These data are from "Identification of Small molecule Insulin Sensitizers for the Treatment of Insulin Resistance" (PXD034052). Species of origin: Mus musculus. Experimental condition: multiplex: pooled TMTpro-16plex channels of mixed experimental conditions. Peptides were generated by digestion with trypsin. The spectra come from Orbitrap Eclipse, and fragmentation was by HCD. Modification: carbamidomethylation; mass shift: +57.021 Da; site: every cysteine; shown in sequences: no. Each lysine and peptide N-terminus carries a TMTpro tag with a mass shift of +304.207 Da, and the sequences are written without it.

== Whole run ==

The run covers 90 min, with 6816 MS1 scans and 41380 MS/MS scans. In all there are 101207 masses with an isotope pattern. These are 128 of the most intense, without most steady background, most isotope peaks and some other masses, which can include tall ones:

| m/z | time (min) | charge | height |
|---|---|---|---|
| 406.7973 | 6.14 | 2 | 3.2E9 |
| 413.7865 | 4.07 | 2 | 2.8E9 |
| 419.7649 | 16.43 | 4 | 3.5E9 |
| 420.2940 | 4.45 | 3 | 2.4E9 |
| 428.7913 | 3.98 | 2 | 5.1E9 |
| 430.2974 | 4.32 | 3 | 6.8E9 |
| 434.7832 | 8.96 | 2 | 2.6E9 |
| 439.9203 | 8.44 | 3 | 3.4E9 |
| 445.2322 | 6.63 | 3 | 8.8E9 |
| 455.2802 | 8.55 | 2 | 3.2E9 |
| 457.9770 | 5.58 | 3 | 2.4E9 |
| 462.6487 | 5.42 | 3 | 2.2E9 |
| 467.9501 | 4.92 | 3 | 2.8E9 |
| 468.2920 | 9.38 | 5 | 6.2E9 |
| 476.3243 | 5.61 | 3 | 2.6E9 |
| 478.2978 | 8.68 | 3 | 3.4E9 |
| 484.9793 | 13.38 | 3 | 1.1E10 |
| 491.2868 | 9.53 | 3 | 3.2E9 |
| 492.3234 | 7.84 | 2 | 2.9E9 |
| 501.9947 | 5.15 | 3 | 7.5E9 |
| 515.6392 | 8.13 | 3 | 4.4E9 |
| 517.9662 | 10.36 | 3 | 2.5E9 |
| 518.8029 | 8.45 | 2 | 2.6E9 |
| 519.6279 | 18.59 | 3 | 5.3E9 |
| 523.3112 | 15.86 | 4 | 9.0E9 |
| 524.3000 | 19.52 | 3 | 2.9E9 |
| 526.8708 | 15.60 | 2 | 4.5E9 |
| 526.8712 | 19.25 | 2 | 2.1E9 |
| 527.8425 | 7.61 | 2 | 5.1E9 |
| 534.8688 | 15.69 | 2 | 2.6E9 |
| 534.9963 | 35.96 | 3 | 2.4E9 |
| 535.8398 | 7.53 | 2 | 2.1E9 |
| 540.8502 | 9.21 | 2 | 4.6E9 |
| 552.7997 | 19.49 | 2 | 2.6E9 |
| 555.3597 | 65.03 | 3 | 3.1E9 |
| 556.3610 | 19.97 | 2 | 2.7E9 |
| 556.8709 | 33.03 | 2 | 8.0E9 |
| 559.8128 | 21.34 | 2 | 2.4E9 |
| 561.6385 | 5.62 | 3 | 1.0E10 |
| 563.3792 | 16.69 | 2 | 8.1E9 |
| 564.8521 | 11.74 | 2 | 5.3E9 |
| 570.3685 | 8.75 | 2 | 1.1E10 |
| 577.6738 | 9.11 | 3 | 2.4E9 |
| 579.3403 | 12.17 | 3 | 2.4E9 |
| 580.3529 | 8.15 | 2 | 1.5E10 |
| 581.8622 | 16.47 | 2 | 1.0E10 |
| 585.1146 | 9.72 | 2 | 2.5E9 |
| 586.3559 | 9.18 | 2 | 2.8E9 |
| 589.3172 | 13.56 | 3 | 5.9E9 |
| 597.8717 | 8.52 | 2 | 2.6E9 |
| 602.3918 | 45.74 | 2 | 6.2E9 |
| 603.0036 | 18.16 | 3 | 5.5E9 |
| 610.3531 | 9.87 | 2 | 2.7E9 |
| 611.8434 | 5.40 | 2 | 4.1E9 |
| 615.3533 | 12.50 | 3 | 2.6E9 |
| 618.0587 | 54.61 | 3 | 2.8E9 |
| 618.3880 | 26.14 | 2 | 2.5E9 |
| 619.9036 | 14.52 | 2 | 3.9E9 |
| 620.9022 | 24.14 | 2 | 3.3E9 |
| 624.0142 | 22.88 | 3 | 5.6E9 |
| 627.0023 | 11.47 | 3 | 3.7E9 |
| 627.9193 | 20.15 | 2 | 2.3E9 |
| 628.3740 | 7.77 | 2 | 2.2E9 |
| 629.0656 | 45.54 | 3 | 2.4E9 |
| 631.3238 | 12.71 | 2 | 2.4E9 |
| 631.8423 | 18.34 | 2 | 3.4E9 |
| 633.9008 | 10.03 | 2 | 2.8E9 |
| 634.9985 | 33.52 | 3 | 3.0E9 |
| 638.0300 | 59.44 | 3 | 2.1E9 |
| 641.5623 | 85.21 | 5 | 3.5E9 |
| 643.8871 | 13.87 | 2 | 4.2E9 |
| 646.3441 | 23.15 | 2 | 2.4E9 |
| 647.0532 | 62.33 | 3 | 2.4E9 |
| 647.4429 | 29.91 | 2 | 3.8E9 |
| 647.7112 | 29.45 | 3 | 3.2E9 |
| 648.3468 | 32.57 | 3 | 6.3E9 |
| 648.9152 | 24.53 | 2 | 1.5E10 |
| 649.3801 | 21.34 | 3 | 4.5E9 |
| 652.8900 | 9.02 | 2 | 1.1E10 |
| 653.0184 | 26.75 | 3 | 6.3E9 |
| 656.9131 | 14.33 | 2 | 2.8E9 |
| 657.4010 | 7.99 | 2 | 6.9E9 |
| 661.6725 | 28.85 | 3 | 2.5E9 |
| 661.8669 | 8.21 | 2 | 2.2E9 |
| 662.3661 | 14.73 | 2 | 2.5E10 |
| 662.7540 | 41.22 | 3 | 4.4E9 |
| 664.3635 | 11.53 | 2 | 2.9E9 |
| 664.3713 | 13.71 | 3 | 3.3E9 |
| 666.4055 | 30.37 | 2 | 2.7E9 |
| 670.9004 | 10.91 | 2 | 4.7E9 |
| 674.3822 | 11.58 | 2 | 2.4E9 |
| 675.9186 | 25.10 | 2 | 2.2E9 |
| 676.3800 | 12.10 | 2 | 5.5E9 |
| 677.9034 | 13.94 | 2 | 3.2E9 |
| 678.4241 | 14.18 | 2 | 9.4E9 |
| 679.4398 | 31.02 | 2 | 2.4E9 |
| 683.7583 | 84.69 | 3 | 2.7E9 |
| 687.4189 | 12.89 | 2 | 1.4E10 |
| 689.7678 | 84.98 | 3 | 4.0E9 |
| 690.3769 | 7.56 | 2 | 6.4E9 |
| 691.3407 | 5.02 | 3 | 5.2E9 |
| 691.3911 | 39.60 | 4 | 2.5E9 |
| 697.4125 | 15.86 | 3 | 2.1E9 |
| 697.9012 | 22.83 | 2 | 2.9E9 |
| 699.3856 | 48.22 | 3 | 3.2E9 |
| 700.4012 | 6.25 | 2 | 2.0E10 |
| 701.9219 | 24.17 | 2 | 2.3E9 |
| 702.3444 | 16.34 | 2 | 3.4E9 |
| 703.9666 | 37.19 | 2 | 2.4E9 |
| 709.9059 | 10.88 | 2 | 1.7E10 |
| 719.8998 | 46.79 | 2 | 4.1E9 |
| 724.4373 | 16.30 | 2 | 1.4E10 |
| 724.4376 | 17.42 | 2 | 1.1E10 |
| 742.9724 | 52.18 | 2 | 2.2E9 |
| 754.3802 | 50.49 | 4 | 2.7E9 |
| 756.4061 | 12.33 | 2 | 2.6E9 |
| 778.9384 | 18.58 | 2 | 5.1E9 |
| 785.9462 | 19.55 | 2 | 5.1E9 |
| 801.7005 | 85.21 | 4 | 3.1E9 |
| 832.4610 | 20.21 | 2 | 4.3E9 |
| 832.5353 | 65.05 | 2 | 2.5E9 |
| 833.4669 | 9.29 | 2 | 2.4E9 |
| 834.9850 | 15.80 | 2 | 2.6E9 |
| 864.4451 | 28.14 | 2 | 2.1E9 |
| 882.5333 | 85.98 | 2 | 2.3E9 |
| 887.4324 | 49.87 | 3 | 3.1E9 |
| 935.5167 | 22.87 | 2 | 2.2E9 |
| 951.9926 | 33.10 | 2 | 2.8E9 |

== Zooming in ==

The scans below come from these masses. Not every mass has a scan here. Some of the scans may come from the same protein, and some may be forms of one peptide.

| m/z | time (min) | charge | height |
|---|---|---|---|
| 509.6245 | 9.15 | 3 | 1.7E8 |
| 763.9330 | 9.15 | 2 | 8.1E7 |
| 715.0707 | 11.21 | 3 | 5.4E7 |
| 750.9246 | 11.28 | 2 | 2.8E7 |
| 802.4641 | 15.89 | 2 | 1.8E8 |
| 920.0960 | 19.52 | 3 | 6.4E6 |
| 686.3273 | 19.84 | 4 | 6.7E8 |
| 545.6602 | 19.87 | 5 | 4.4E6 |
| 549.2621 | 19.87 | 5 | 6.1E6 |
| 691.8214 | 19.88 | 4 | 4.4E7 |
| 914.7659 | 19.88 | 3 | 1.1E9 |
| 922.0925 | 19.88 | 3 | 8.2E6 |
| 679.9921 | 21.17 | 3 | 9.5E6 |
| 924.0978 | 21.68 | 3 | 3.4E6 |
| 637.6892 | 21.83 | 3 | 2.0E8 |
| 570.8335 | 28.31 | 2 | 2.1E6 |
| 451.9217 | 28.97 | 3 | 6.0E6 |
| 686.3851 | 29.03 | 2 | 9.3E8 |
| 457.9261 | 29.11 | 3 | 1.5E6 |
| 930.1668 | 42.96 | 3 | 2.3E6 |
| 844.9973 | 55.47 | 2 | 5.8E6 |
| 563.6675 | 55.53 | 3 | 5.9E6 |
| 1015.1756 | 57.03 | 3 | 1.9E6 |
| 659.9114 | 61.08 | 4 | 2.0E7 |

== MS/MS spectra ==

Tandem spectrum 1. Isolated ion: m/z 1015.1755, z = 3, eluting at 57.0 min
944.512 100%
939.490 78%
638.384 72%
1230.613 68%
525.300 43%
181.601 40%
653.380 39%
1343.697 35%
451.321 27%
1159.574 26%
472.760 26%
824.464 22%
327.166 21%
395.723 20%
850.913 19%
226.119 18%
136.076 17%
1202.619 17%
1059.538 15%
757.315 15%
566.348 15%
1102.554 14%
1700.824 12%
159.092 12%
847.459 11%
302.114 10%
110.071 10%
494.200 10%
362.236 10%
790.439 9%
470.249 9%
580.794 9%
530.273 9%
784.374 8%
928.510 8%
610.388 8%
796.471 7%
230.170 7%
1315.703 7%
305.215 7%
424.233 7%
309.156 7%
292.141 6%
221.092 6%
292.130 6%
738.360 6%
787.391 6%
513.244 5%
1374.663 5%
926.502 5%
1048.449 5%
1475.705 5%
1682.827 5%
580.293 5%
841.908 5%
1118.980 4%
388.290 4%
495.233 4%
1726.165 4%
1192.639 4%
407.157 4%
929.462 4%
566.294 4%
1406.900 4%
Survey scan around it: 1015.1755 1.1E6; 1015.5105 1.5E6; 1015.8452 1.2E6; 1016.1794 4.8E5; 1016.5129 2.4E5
Leading candidate: GYIWN[Deamidated]YGAIPQTWEDPGHSDK (firm)
Source protein: Inorganic pyrophosphatase (Ppa1, Q9D819)
Annotation:
944.512: y6
939.490: b5
638.384: b3
1230.613: b8
525.300: b2
653.380: y3
1343.697: b9
451.321: y1
1159.574: b7
472.760: y6^2
824.464: b4
327.166: int PQT
395.723: y4^2
850.913: y12^2
226.119: int PQ
136.076: imm(Y)
1202.619: a8
1059.538: y7
757.315: int PQTWED
566.348: y2
1102.554: b6
1700.824: y12
159.092: imm(W)
847.459: y5
302.114: int WN[Deamidated]
110.071: imm(H)
494.200: int PGHSD
362.236: b1
790.439: y4
530.273: y7^2
610.388: a3
796.471: a4
1315.703: a9
305.215: cleaved tag
424.233: y5^2
309.156: int PQT-H2O
292.141: int PGH
221.092: int YG
292.130: int YGA
738.360: y10^2
513.244: int PQTW
1374.663: y9
926.502: y6-H2O
1475.705: y10
841.908: y12-H2O^2
407.157: int N[Deamidated]YGA

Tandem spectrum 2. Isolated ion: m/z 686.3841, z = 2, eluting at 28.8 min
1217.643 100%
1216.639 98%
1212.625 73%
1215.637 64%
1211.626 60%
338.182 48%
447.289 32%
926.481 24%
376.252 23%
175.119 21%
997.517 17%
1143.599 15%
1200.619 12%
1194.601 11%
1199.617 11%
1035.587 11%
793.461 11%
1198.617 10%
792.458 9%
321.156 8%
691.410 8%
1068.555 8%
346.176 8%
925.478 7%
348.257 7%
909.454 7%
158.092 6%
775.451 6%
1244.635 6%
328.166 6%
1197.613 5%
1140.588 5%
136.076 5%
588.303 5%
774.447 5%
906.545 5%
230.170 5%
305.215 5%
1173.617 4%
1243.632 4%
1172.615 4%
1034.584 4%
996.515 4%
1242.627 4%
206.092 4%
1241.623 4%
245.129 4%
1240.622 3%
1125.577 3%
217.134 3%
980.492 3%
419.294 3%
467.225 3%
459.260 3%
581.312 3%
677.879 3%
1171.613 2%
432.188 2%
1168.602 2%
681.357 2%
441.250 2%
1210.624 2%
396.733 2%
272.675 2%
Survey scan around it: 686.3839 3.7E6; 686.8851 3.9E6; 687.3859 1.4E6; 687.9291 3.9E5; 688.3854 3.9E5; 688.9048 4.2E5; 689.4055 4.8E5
Leading candidate: AAPFTLEYR (firm)
Source protein: Inorganic pyrophosphatase (Ppa1, Q9D819)
Annotation:
338.182: y2
447.289: b2
376.252: b1
175.119: y1
792.458: b5
321.156: y2-NH3
691.410: b4
346.176: int PFT
925.478: y7
348.257: a1
158.092: y1-NH3
328.166: int PFT-H2O
136.076: imm(Y)
588.303: int PFTLE
774.447: b5-H2O
305.215: cleaved tag
1034.584: b7
996.515: y8
419.294: a2
467.225: y3
459.260: int PFTL
681.357: y5

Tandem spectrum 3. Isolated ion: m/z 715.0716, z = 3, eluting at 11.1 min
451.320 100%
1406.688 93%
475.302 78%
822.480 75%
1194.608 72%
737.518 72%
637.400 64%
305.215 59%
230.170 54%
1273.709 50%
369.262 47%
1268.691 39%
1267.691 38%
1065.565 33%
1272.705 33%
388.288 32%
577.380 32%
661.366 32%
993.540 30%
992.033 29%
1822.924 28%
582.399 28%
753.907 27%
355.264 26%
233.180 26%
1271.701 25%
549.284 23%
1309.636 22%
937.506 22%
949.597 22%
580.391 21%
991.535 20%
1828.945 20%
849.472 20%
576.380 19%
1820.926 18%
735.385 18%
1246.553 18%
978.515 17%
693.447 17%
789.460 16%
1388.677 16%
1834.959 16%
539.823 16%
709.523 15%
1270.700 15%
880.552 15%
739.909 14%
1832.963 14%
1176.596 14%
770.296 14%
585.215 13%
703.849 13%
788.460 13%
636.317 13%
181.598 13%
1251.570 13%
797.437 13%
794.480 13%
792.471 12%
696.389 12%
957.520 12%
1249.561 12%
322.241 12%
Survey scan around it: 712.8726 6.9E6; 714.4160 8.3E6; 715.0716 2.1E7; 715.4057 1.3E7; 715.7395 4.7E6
Leading candidate: KPN[Deamidated]EGADGQWK (firm)
Source protein: SERPINE1 mRNA-binding protein 1 (Serbp1, Q9CY58)
Annotation:
451.320: y1
1406.688: y10
475.302: b3^2
822.480: y4
1194.608: y8
737.518: b1
637.400: y2
305.215: cleaved tag
369.262: b1^2
1065.565: y7
661.366: b7^2
753.907: b9^2
1309.636: y9
937.506: y5
949.597: b3
1388.677: y10-H2O
539.823: b4^2
709.523: a1
1176.596: y8-H2O
585.215: int PN[Deamidated]EGAD
703.849: y10^2

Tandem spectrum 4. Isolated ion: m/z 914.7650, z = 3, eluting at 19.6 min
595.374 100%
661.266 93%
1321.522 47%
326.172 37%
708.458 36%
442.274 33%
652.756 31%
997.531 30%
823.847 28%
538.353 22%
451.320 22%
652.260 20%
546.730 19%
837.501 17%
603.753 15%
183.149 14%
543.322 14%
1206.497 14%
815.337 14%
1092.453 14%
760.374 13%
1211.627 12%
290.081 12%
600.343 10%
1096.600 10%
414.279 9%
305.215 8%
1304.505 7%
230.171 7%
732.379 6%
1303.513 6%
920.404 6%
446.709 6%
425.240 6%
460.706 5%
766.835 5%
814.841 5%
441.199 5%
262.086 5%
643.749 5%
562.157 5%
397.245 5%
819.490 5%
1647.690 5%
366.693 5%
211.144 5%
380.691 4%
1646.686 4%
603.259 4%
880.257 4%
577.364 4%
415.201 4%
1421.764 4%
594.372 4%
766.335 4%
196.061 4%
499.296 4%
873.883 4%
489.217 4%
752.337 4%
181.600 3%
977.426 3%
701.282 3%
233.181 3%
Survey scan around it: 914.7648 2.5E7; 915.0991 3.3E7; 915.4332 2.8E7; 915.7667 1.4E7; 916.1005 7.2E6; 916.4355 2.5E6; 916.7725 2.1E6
Leading candidate: HTGCCGDNDPIDVCEIGSK (firm)
Source protein: Inorganic pyrophosphatase (Ppa1, Q9D819)
Annotation:
595.374: y3
661.266: b9^2
1321.522: b9
326.172: int DPI
708.458: y4
442.274: b1
652.756: b9-NH3^2
997.531: y6
823.847: b12^2
538.353: y2
451.320: y1
652.260: b9-H2O^2
546.730: b7^2
837.501: y5
603.753: b8^2
183.149: int PI-CO
543.322: b2
1206.497: b8
815.337: b12-NH3^2
1092.453: b7
760.374: b4
1211.627: y8
290.081: int CE
600.343: b3
1096.600: y7
414.279: a1
305.215: cleaved tag
1304.505: b9-NH3
732.379: a4
1303.513: b9-H2O
920.404: b5
425.240: int PIDV
460.706: b5^2
766.835: b11^2 M+1
814.841: b12-H2O^2
441.199: int DPID
262.086: int CE-CO
819.490: y5-H2O
1647.690: b12 M+1
211.144: int PI
380.691: b4^2
1646.686: b12
577.364: y3-H2O
1421.764: y10
766.335: b11^2
489.217: b6^2
977.426: b6
701.282: b10-NH3^2

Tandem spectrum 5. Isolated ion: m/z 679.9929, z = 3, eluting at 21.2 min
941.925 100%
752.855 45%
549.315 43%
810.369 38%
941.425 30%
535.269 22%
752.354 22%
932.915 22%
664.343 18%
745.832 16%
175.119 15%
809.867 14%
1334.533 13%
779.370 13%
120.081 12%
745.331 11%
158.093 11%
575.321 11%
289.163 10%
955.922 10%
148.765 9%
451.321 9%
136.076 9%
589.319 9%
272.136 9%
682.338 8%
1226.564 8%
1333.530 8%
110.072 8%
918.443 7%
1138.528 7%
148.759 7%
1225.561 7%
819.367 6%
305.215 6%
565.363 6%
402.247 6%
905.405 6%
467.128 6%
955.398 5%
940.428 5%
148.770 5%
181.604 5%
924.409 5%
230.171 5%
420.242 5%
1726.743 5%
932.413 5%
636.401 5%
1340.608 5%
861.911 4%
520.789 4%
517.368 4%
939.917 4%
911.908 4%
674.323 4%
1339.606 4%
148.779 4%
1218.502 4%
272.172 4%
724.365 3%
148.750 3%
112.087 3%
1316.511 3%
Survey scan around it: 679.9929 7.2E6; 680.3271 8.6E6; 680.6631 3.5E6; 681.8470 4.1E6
Leading candidate: DDFNSGYRDDFLGGR (firm)
Source protein: Eukaryotic translation initiation factor 4H (Eif4h, Q9WUK2)
Annotation:
549.315: y5
535.269: b2
752.354: y13^2
664.343: y6
745.832: b10^2 M+1
175.119: y1
809.867: y14^2
779.370: y7
120.081: imm(F)
745.331: b10^2
158.093: y1-NH3
289.163: y3
136.076: imm(Y)
272.136: y3-NH3
682.338: b3
1226.564: y11-NH3 M+1
918.443: y8-NH3
1138.528: y10-NH3
1225.561: y11-NH3
305.215: cleaved tag
402.247: y4
940.428: b6
420.242: b1
1340.608: y12-NH3 M+1
674.323: precursor-NH3^3
1339.606: y12-NH3
112.087: imm(R-NH3)

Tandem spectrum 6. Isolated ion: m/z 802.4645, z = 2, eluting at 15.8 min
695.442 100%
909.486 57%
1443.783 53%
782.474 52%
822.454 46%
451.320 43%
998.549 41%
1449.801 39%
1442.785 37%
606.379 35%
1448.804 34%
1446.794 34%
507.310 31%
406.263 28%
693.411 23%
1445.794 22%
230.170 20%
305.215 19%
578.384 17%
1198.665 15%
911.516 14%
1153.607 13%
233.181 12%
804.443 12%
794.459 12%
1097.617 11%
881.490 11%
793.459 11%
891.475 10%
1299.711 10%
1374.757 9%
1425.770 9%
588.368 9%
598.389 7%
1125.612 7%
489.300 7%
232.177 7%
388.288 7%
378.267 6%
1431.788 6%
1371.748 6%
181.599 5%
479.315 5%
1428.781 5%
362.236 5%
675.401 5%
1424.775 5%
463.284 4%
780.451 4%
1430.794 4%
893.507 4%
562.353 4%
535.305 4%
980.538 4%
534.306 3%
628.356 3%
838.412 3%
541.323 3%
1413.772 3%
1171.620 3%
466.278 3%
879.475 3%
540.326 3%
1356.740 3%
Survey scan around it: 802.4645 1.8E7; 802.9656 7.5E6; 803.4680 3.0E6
Leading candidate: TTVSESPFK (firm)
Source protein: Inorganic pyrophosphatase (Ppa1, Q9D819)
Annotation:
695.442: y3
909.486: b6
782.474: y4
822.454: b5
451.320: y1
998.549: y6
606.379: b3
507.310: b2
406.263: b1
693.411: b4
305.215: cleaved tag
578.384: a3
1198.665: y8
911.516: y5
1153.607: b8
804.443: b5-H2O
794.459: a5
1097.617: y7
881.490: a6
793.459: precursor-H2O^2
891.475: b6-H2O
588.368: b3-H2O
598.389: y2
1125.612: a8
489.300: b2-H2O
378.267: a1
479.315: a2
675.401: b4-H2O
893.507: y5-H2O
980.538: y6-H2O

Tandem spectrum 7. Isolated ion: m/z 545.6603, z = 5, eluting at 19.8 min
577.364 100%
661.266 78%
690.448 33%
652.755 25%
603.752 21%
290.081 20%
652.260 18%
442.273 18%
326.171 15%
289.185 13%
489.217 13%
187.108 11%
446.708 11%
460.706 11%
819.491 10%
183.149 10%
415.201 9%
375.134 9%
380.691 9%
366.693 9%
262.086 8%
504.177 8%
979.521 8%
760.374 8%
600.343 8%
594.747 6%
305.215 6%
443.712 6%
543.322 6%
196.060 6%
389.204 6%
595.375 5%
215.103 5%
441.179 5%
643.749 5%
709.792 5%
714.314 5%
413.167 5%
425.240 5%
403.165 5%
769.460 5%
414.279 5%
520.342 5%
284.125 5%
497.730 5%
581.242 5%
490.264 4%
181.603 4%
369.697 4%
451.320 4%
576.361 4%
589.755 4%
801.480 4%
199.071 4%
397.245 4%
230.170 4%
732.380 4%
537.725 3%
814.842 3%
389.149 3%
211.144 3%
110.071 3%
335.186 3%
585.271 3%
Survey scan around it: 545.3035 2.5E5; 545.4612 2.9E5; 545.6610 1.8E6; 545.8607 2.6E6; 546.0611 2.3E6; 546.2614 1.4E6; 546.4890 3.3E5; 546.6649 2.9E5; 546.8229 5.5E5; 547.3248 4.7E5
Relative to scan 4, the neutral mass is about 18.01 Da lighter. The peaks in common include scan 4's b3, b4, b4^2, b5^2, b6^2, b8^2, b9^2 and y1. Shifted by that mass: scan 4's y2 to 520.342, y3 to 577.364, y4 to 690.448, y5 to 819.491, y6 to 979.521.
Leading candidate: HTGCCGDNDPIDVCEIGS[Dehydrated]K (good)
Source protein: Inorganic pyrophosphatase (Ppa1, Q9D819)
Annotation:
577.364: y3
661.266: b9^2
690.448: y4
652.755: b9-NH3^2
603.752: b8^2
290.081: int CE
652.260: b9-H2O^2
442.273: b1
326.171: int DPI
289.185: y3^2
489.217: b6^2
187.108: int DV-CO
460.706: b5^2
819.491: y5
183.149: int PI-CO
375.134: int DVC
380.691: b4^2
262.086: int CE-CO
504.177: int DVCE
979.521: y6
760.374: b4
600.343: b3
594.747: b8-H2O^2
305.215: cleaved tag
543.322: b2
215.103: int DV
709.792: b10^2
714.314: int PIDVCE
425.240: int PIDV
403.165: int CEI
414.279: a1
520.342: y2
490.264: y6^2
451.320: y1
801.480: y5-H2O
732.380: a4
537.725: b7-H2O^2
814.842: b12-H2O^2
389.149: int VCE
211.144: int PI
110.071: imm(H)
585.271: int PIDVC

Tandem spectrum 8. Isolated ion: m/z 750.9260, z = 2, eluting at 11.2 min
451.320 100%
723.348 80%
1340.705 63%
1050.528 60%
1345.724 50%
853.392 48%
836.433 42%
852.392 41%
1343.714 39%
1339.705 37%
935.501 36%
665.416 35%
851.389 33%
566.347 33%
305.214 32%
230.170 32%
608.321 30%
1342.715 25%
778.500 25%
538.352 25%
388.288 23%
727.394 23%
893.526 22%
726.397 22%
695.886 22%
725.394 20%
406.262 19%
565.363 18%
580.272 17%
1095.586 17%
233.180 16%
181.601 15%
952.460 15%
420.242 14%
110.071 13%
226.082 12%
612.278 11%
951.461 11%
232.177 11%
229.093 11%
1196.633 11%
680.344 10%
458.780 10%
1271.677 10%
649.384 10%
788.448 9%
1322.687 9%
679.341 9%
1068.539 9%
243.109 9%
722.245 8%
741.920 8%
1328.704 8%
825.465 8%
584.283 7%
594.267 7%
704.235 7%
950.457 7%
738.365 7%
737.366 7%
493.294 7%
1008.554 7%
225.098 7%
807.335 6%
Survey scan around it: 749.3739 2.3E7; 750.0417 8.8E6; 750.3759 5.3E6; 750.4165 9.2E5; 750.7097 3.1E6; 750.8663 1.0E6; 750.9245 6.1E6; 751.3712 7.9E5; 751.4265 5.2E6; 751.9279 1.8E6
Leading candidate: TSDDIVDK (firm)
Source protein: DNA-directed RNA polymerase II subunit RPB3 (Polr2c, P97760)
Annotation:
451.320: y1
723.348: b4
1050.528: b7
836.433: b5
935.501: b6
665.416: y3
566.347: y2
305.214: cleaved tag
608.321: b3
778.500: y4
893.526: y5
406.262: b1
1095.586: y7
741.920: precursor-H2O^2
493.294: b2
1008.554: y6

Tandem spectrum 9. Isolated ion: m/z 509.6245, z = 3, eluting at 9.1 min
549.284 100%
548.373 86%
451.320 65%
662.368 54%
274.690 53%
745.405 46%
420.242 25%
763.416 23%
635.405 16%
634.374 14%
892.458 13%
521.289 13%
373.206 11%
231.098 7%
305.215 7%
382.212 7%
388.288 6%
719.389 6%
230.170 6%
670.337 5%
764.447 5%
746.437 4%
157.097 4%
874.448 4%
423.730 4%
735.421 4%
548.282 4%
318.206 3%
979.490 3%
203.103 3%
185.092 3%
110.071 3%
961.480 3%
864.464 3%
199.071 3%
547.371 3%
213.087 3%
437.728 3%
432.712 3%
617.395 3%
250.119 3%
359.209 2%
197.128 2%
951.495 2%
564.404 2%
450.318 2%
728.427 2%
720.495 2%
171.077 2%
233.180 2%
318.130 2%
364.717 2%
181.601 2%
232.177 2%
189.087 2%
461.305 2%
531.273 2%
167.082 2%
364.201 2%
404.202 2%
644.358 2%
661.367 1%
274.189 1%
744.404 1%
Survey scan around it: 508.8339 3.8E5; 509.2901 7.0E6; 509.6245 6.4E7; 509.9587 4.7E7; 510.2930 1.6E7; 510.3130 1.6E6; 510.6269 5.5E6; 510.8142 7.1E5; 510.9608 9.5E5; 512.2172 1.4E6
Leading candidate: DELTESPK (firm)
Source protein: SERPINE1 mRNA-binding protein 1 (Serbp1, Q9CY58)
Annotation:
549.284: b2
548.373: y2
451.320: y1
662.368: b3
274.690: y2^2
745.405: b4-H2O
420.242: b1
763.416: b4
635.405: y3
634.374: a3
892.458: b5
521.289: a2
231.098: int TE
305.215: cleaved tag
764.447: y4
746.437: y4-H2O
157.097: int SP-CO
874.448: b5-H2O
735.421: a4
318.206: y3^2
979.490: b6
203.103: int TE-CO
185.092: int SP
961.480: b6-H2O
864.464: a5
213.087: int TE-H2O
617.395: y3-H2O
951.495: a6
318.130: int TES
531.273: b2-H2O
167.082: int SP-H2O
644.358: b3-H2O

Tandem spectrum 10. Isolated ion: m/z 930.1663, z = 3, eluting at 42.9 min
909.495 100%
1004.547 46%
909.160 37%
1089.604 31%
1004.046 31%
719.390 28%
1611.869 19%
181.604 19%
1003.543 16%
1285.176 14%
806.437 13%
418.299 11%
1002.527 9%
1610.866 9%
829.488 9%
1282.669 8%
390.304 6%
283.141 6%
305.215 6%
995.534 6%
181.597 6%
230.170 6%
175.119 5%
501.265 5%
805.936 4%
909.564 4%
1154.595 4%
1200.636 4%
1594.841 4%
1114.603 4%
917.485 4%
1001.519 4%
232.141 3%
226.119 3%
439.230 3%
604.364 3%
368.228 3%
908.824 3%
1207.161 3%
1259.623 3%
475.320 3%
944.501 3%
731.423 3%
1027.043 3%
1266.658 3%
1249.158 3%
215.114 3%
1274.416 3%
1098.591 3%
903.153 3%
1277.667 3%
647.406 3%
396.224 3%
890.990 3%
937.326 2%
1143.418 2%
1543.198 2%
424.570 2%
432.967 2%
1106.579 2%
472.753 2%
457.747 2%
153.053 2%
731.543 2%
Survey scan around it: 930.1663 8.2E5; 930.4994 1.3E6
Leading candidate: IGEDPQGIPNNLM[Oxidation]PYVSQVAIGR (good)
Source protein: UDP-glucose 4-epimerase (Gale, Q8R059)
Annotation:
1089.604: y10
719.390: b4
418.299: b1
1610.866: y15-CH4SO
829.488: y8
390.304: a1
283.141: int PQG
305.215: cleaved tag
175.119: y1
1114.603: b8
1001.519: b7
232.141: y2
439.230: int IPNN
604.364: b3
908.824: precursor-CH4SO^3
475.320: b2
944.501: b6
215.114: y2-NH3
396.224: int PQGI

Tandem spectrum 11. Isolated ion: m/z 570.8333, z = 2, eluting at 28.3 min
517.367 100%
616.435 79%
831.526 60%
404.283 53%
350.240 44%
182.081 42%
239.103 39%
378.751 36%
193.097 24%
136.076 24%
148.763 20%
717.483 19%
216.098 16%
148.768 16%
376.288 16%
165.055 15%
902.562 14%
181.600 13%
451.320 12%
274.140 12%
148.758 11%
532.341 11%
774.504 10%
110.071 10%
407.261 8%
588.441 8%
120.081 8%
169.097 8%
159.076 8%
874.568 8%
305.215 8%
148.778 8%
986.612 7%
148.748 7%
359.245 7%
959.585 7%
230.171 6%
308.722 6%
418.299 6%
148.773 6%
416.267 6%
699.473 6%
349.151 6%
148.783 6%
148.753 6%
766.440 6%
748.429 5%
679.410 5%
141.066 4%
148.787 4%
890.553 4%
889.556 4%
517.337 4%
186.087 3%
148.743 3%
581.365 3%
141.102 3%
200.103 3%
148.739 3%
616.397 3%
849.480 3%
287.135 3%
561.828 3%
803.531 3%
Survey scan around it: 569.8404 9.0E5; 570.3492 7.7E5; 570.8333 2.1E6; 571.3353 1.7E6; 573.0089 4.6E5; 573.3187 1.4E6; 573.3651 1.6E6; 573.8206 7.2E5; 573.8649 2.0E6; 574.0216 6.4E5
Leading candidate: VLVTGGAGY (firm)
Source protein: UDP-glucose 4-epimerase (Gale, Q8R059)
Annotation:
517.367: b2
616.435: b3
831.526: b6
404.283: b1
182.081: y1
239.103: y2
136.076: imm(Y)
717.483: b4
216.098: int TGG
376.288: a1
902.562: b7
774.504: b5
588.441: a3
159.076: int TG
874.568: a7
305.215: cleaved tag
959.585: b8
699.473: b4-H2O
349.151: y4-H2O
141.066: int TG-H2O
186.087: int GGA
287.135: int TGGA
561.828: precursor-H2O^2
803.531: a6

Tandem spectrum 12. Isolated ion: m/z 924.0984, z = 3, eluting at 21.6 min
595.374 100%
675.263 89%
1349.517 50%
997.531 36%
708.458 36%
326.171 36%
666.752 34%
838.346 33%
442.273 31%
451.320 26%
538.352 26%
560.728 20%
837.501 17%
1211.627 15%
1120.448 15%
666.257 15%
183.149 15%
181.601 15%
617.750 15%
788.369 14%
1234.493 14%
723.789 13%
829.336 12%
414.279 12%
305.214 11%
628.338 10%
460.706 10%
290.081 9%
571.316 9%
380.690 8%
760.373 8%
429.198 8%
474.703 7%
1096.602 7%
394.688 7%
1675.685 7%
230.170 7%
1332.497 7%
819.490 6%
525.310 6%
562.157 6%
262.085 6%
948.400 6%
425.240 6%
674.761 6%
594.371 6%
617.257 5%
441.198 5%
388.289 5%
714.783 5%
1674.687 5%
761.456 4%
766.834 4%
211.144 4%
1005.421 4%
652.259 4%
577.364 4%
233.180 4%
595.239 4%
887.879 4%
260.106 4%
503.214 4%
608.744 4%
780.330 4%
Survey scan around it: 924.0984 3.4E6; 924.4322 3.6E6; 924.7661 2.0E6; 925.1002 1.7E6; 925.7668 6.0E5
Compared with scan 4, the neutral mass is about 28.00 Da heavier. Shared peaks include scan 4's y1, y2, y3, y4, y5, y6, y7 and y8. Moved by the same mass, divided by the ion's charge: that scan's b2 to 571.316, b3 to 628.338, b4 to 788.369, b4^2 to 394.688, b5 to 948.400.
Leading candidate: HT[Formyl]GCCGDNDPIDVCEIGSK (good)
Source protein: Inorganic pyrophosphatase (Ppa1, Q9D819)
Annotation:
595.374: y3
675.263: b9^2
1349.517: b9
997.531: y6
708.458: y4
326.171: int DPI
666.752: b9-NH3^2
442.273: b1
451.320: y1
538.352: y2
560.728: b7^2
837.501: y5
1211.627: y8
1120.448: b7
666.257: b9-H2O^2
183.149: int PI-CO
617.750: b8^2
788.369: b4
1234.493: b8
723.789: b10^2
829.336: b12-NH3^2
414.279: a1
305.214: cleaved tag
628.338: b3
290.081: int CE
571.316: b2
760.373: a4
474.703: b5^2
1096.602: y7
394.688: b4^2
1675.685: b12 M+1
1332.497: b9-NH3
819.490: y5-H2O
262.085: int CE-CO
948.400: b5
425.240: int PIDV
441.198: int DPID
714.783: b10-H2O^2
1674.687: b12
211.144: int PI
1005.421: b6
577.364: y3-H2O
260.106: int VC
503.214: b6^2
608.744: b8-H2O^2
780.330: b11^2

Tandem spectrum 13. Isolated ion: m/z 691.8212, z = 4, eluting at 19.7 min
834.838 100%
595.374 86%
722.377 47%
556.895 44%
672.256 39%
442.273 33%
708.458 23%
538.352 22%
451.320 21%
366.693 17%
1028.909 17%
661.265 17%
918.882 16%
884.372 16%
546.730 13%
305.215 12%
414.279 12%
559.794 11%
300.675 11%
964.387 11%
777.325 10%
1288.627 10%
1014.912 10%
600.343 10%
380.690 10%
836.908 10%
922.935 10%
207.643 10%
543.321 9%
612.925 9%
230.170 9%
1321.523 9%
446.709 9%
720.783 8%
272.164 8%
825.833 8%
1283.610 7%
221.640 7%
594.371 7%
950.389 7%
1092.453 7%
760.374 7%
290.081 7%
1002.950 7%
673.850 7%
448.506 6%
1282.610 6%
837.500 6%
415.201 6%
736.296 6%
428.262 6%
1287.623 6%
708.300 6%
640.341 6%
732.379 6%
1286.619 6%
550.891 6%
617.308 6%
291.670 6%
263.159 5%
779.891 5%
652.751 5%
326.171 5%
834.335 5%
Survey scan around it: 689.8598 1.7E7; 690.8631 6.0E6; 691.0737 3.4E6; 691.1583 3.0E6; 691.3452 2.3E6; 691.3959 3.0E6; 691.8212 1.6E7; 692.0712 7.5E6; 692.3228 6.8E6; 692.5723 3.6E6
Compared with scan 4, this peptide measures about 21.98 Da heavier. The peaks in common include scan 4's b7^2, b9, b9^2, y1, y2, y3, y4 and y5. Shifted by that mass, divided by the ion's charge: that scan's b12^2 to 834.838.
Leading candidate: HTGCCGDNDPIDVCEIGSK with a sodium ion in place of a proton (+21.982 Da) (unlocalised) (good)
Source protein: Inorganic pyrophosphatase (Ppa1, Q9D819)
Annotation:
834.838: b12^2
595.374: y3
722.377: y10^2
442.273: b1
708.458: y4
538.352: y2
451.320: y1
1028.909: b15^2
661.265: b9^2
884.372: b13^2
546.730: b7^2
305.215: cleaved tag
414.279: a1
300.675: b3^2
964.387: b14^2
600.343: b3
380.690: b4^2
836.908: y12^2
922.935: y14^2
543.321: b2
1321.523: b9
272.164: b2^2
825.833: b12-H2O^2
221.640: b1^2
1092.453: b7
760.374: b4
290.081: int CE
1002.950: y15^2
673.850: y9^2
837.500: y5
736.296: int PID[Cation:Na]VCE
732.379: a4
617.308: y8^2
291.670: b3-H2O^2
263.159: b2-H2O^2
779.891: y11^2
652.751: b9-NH3^2
326.171: int DPI

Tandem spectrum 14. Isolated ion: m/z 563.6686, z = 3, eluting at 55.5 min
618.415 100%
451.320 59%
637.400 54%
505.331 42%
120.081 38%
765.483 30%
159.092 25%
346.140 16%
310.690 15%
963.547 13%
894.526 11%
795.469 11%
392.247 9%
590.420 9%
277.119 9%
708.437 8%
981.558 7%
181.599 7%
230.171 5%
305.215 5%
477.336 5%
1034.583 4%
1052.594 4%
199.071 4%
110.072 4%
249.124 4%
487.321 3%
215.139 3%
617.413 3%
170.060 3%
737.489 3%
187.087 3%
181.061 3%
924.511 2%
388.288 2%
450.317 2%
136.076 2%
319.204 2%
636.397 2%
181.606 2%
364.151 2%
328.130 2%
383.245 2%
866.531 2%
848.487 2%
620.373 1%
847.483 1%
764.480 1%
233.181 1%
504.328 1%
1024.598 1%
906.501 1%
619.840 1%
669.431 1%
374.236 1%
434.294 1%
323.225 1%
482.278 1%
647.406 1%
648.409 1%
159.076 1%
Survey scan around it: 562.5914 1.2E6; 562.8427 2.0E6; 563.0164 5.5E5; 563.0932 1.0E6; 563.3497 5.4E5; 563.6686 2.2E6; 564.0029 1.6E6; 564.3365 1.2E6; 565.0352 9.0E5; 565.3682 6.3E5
Leading candidate: SLIFESAWK (firm)
Source protein: TRAF3-interacting protein 1 (Traf3ip1, Q149C2)
Annotation:
618.415: b3
451.320: y1
637.400: y2
505.331: b2
120.081: imm(F)
765.483: b4
159.092: imm(W)
346.140: int FES-H2O
310.690: y2-NH3^2
963.547: b6-H2O
894.526: b5
795.469: y4
392.247: b1
590.420: a3
277.119: int FE
708.437: y3
981.558: b6
305.215: cleaved tag
477.336: a2
1034.583: b7-H2O
1052.594: b7
249.124: int FE-CO
487.321: b2-H2O
737.489: a4
924.511: y5
319.204: y2^2
364.151: int FES
866.531: a5
620.373: y2-NH3
1024.598: a7
906.501: y5-H2O
434.294: y1-NH3
159.076: int SA

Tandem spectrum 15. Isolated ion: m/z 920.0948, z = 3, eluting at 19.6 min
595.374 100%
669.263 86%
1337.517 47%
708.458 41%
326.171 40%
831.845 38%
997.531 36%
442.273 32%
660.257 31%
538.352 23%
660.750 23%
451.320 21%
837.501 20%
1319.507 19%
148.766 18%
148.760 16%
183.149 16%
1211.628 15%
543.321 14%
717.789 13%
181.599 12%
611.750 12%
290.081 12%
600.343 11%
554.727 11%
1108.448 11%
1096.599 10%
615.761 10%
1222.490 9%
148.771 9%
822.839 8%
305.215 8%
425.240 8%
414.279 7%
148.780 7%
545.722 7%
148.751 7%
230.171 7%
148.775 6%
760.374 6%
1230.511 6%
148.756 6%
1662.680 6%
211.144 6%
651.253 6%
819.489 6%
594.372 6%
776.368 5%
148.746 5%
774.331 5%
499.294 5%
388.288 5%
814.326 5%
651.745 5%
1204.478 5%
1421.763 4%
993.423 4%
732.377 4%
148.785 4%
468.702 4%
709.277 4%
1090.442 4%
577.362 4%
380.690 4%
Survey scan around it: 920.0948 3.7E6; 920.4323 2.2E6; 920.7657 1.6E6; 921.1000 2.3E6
Leading candidate: unidentified

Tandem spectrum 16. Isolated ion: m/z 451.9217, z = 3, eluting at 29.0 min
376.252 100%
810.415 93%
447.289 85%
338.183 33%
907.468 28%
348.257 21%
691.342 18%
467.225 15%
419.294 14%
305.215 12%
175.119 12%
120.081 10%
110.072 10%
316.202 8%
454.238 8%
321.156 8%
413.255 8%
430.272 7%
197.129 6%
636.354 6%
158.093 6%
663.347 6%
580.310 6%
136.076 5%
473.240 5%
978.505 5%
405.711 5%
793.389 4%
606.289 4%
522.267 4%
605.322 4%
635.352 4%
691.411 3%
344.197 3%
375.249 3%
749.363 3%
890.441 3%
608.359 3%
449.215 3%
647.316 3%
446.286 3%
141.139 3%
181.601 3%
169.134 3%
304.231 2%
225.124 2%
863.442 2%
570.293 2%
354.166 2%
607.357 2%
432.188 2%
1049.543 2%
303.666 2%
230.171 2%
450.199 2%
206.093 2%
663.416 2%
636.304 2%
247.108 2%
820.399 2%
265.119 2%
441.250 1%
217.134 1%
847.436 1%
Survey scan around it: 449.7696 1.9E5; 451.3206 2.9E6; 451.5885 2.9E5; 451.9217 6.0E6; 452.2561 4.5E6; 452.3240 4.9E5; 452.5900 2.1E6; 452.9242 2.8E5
Compared with scan 2, this peptide measures about 18.01 Da lighter. Shared peaks include scan 2's b1, b2, b4, y1, y2 and y3. Shifted by that mass: that scan's y5 to 663.347, y7 to 907.468, y8 to 978.505.
Leading candidate: AAPFT[Dehydrated]LEYR (good)
Source protein: Inorganic pyrophosphatase (Ppa1, Q9D819)
Annotation:
376.252: b1
810.415: y6
447.289: b2
338.183: y2
907.468: y7
348.257: a1
467.225: y3
419.294: a2
305.215: cleaved tag
175.119: y1
120.081: imm(F)
454.238: y7^2
321.156: y2-NH3
197.129: int T[Dehydrated]L
158.093: y1-NH3
663.347: y5
580.310: y4
136.076: imm(Y)
473.240: int FT[Dehydrated]LE
978.505: y8
405.711: y6^2
793.389: y6-NH3
691.411: b4
344.197: int FT[Dehydrated]L
890.441: y7-NH3
449.215: y3-H2O
169.134: int T[Dehydrated]L-CO
570.293: int PFT[Dehydrated]LE
450.199: y3-NH3
663.416: a4
441.250: int PFT[Dehydrated]L

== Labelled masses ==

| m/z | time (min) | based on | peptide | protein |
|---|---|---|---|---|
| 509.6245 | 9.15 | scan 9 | DELTESPK | Serbp1 |
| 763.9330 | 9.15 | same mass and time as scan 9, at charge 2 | DELTESPK | Serbp1 |
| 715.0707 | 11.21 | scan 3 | KPN[Deamidated]EGADGQWK | Serbp1 |
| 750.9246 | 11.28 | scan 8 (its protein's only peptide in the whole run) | TSDDIVDK | Polr2c (rests on one peptide) |
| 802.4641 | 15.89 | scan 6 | TTVSESPFK | Ppa1 |
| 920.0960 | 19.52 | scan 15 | unknown | - |
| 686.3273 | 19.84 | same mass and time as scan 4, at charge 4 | HTGCCGDNDPIDVCEIGSK | Ppa1 |
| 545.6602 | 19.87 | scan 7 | HTGCCGDNDPIDVCEIGS[Dehydrated]K | Ppa1 |
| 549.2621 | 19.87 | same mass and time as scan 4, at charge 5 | HTGCCGDNDPIDVCEIGSK | Ppa1 |
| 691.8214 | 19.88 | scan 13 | HTGCCGDNDPIDVCEIGSK with a sodium ion in place of a proton (+21.982 Da); the site is not settled | Ppa1 |
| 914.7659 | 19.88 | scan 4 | HTGCCGDNDPIDVCEIGSK | Ppa1 |
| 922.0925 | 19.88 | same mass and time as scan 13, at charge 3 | HTGCCGDNDPIDVCEIGSK, carrying a sodium ion in place of a proton (+21.982 Da) at an undetermined site | Ppa1 |
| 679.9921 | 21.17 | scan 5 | DDFNSGYRDDFLGGR | Eif4h |
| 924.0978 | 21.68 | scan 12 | HT[Formyl]GCCGDNDPIDVCEIGSK | Ppa1 |
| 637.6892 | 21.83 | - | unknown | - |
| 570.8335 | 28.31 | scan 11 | VLVTGGAGY | Gale |
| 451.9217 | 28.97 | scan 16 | AAPFT[Dehydrated]LEYR | Ppa1 |
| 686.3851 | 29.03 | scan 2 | AAPFTLEYR | Ppa1 |
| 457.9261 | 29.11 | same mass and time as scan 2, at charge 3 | AAPFTLEYR | Ppa1 |
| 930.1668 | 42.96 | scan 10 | IGEDPQGIPNNLM[Oxidation]PYVSQVAIGR | Gale |
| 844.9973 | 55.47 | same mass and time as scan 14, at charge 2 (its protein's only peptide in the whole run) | SLIFESAWK | Traf3ip1 (rests on one peptide) |
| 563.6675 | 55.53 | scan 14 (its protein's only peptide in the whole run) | SLIFESAWK | Traf3ip1 (rests on one peptide) |
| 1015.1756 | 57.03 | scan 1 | GYIWN[Deamidated]YGAIPQTWEDPGHSDK | Ppa1 |
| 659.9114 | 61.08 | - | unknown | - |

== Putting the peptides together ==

- Scans 1, 2, 4, 6, 7, 12, 13 and 16: 4 peptides of Inorganic pyrophosphatase (Ppa1, Q9D819). These scans cover residues 10-18, 89-128 and 245-253 of its 289 residues.
- Scans 3 and 9: 2 peptides of SERPINE1 mRNA-binding protein 1 (Serbp1, Q9CY58). These scans cover residues 229-236 and 309-319 of its 407 residues.
- Scans 10 and 11: 2 peptides of UDP-glucose 4-epimerase (Gale, Q8R059). These scans cover residues 4-12 and 196-218 of its 347 residues.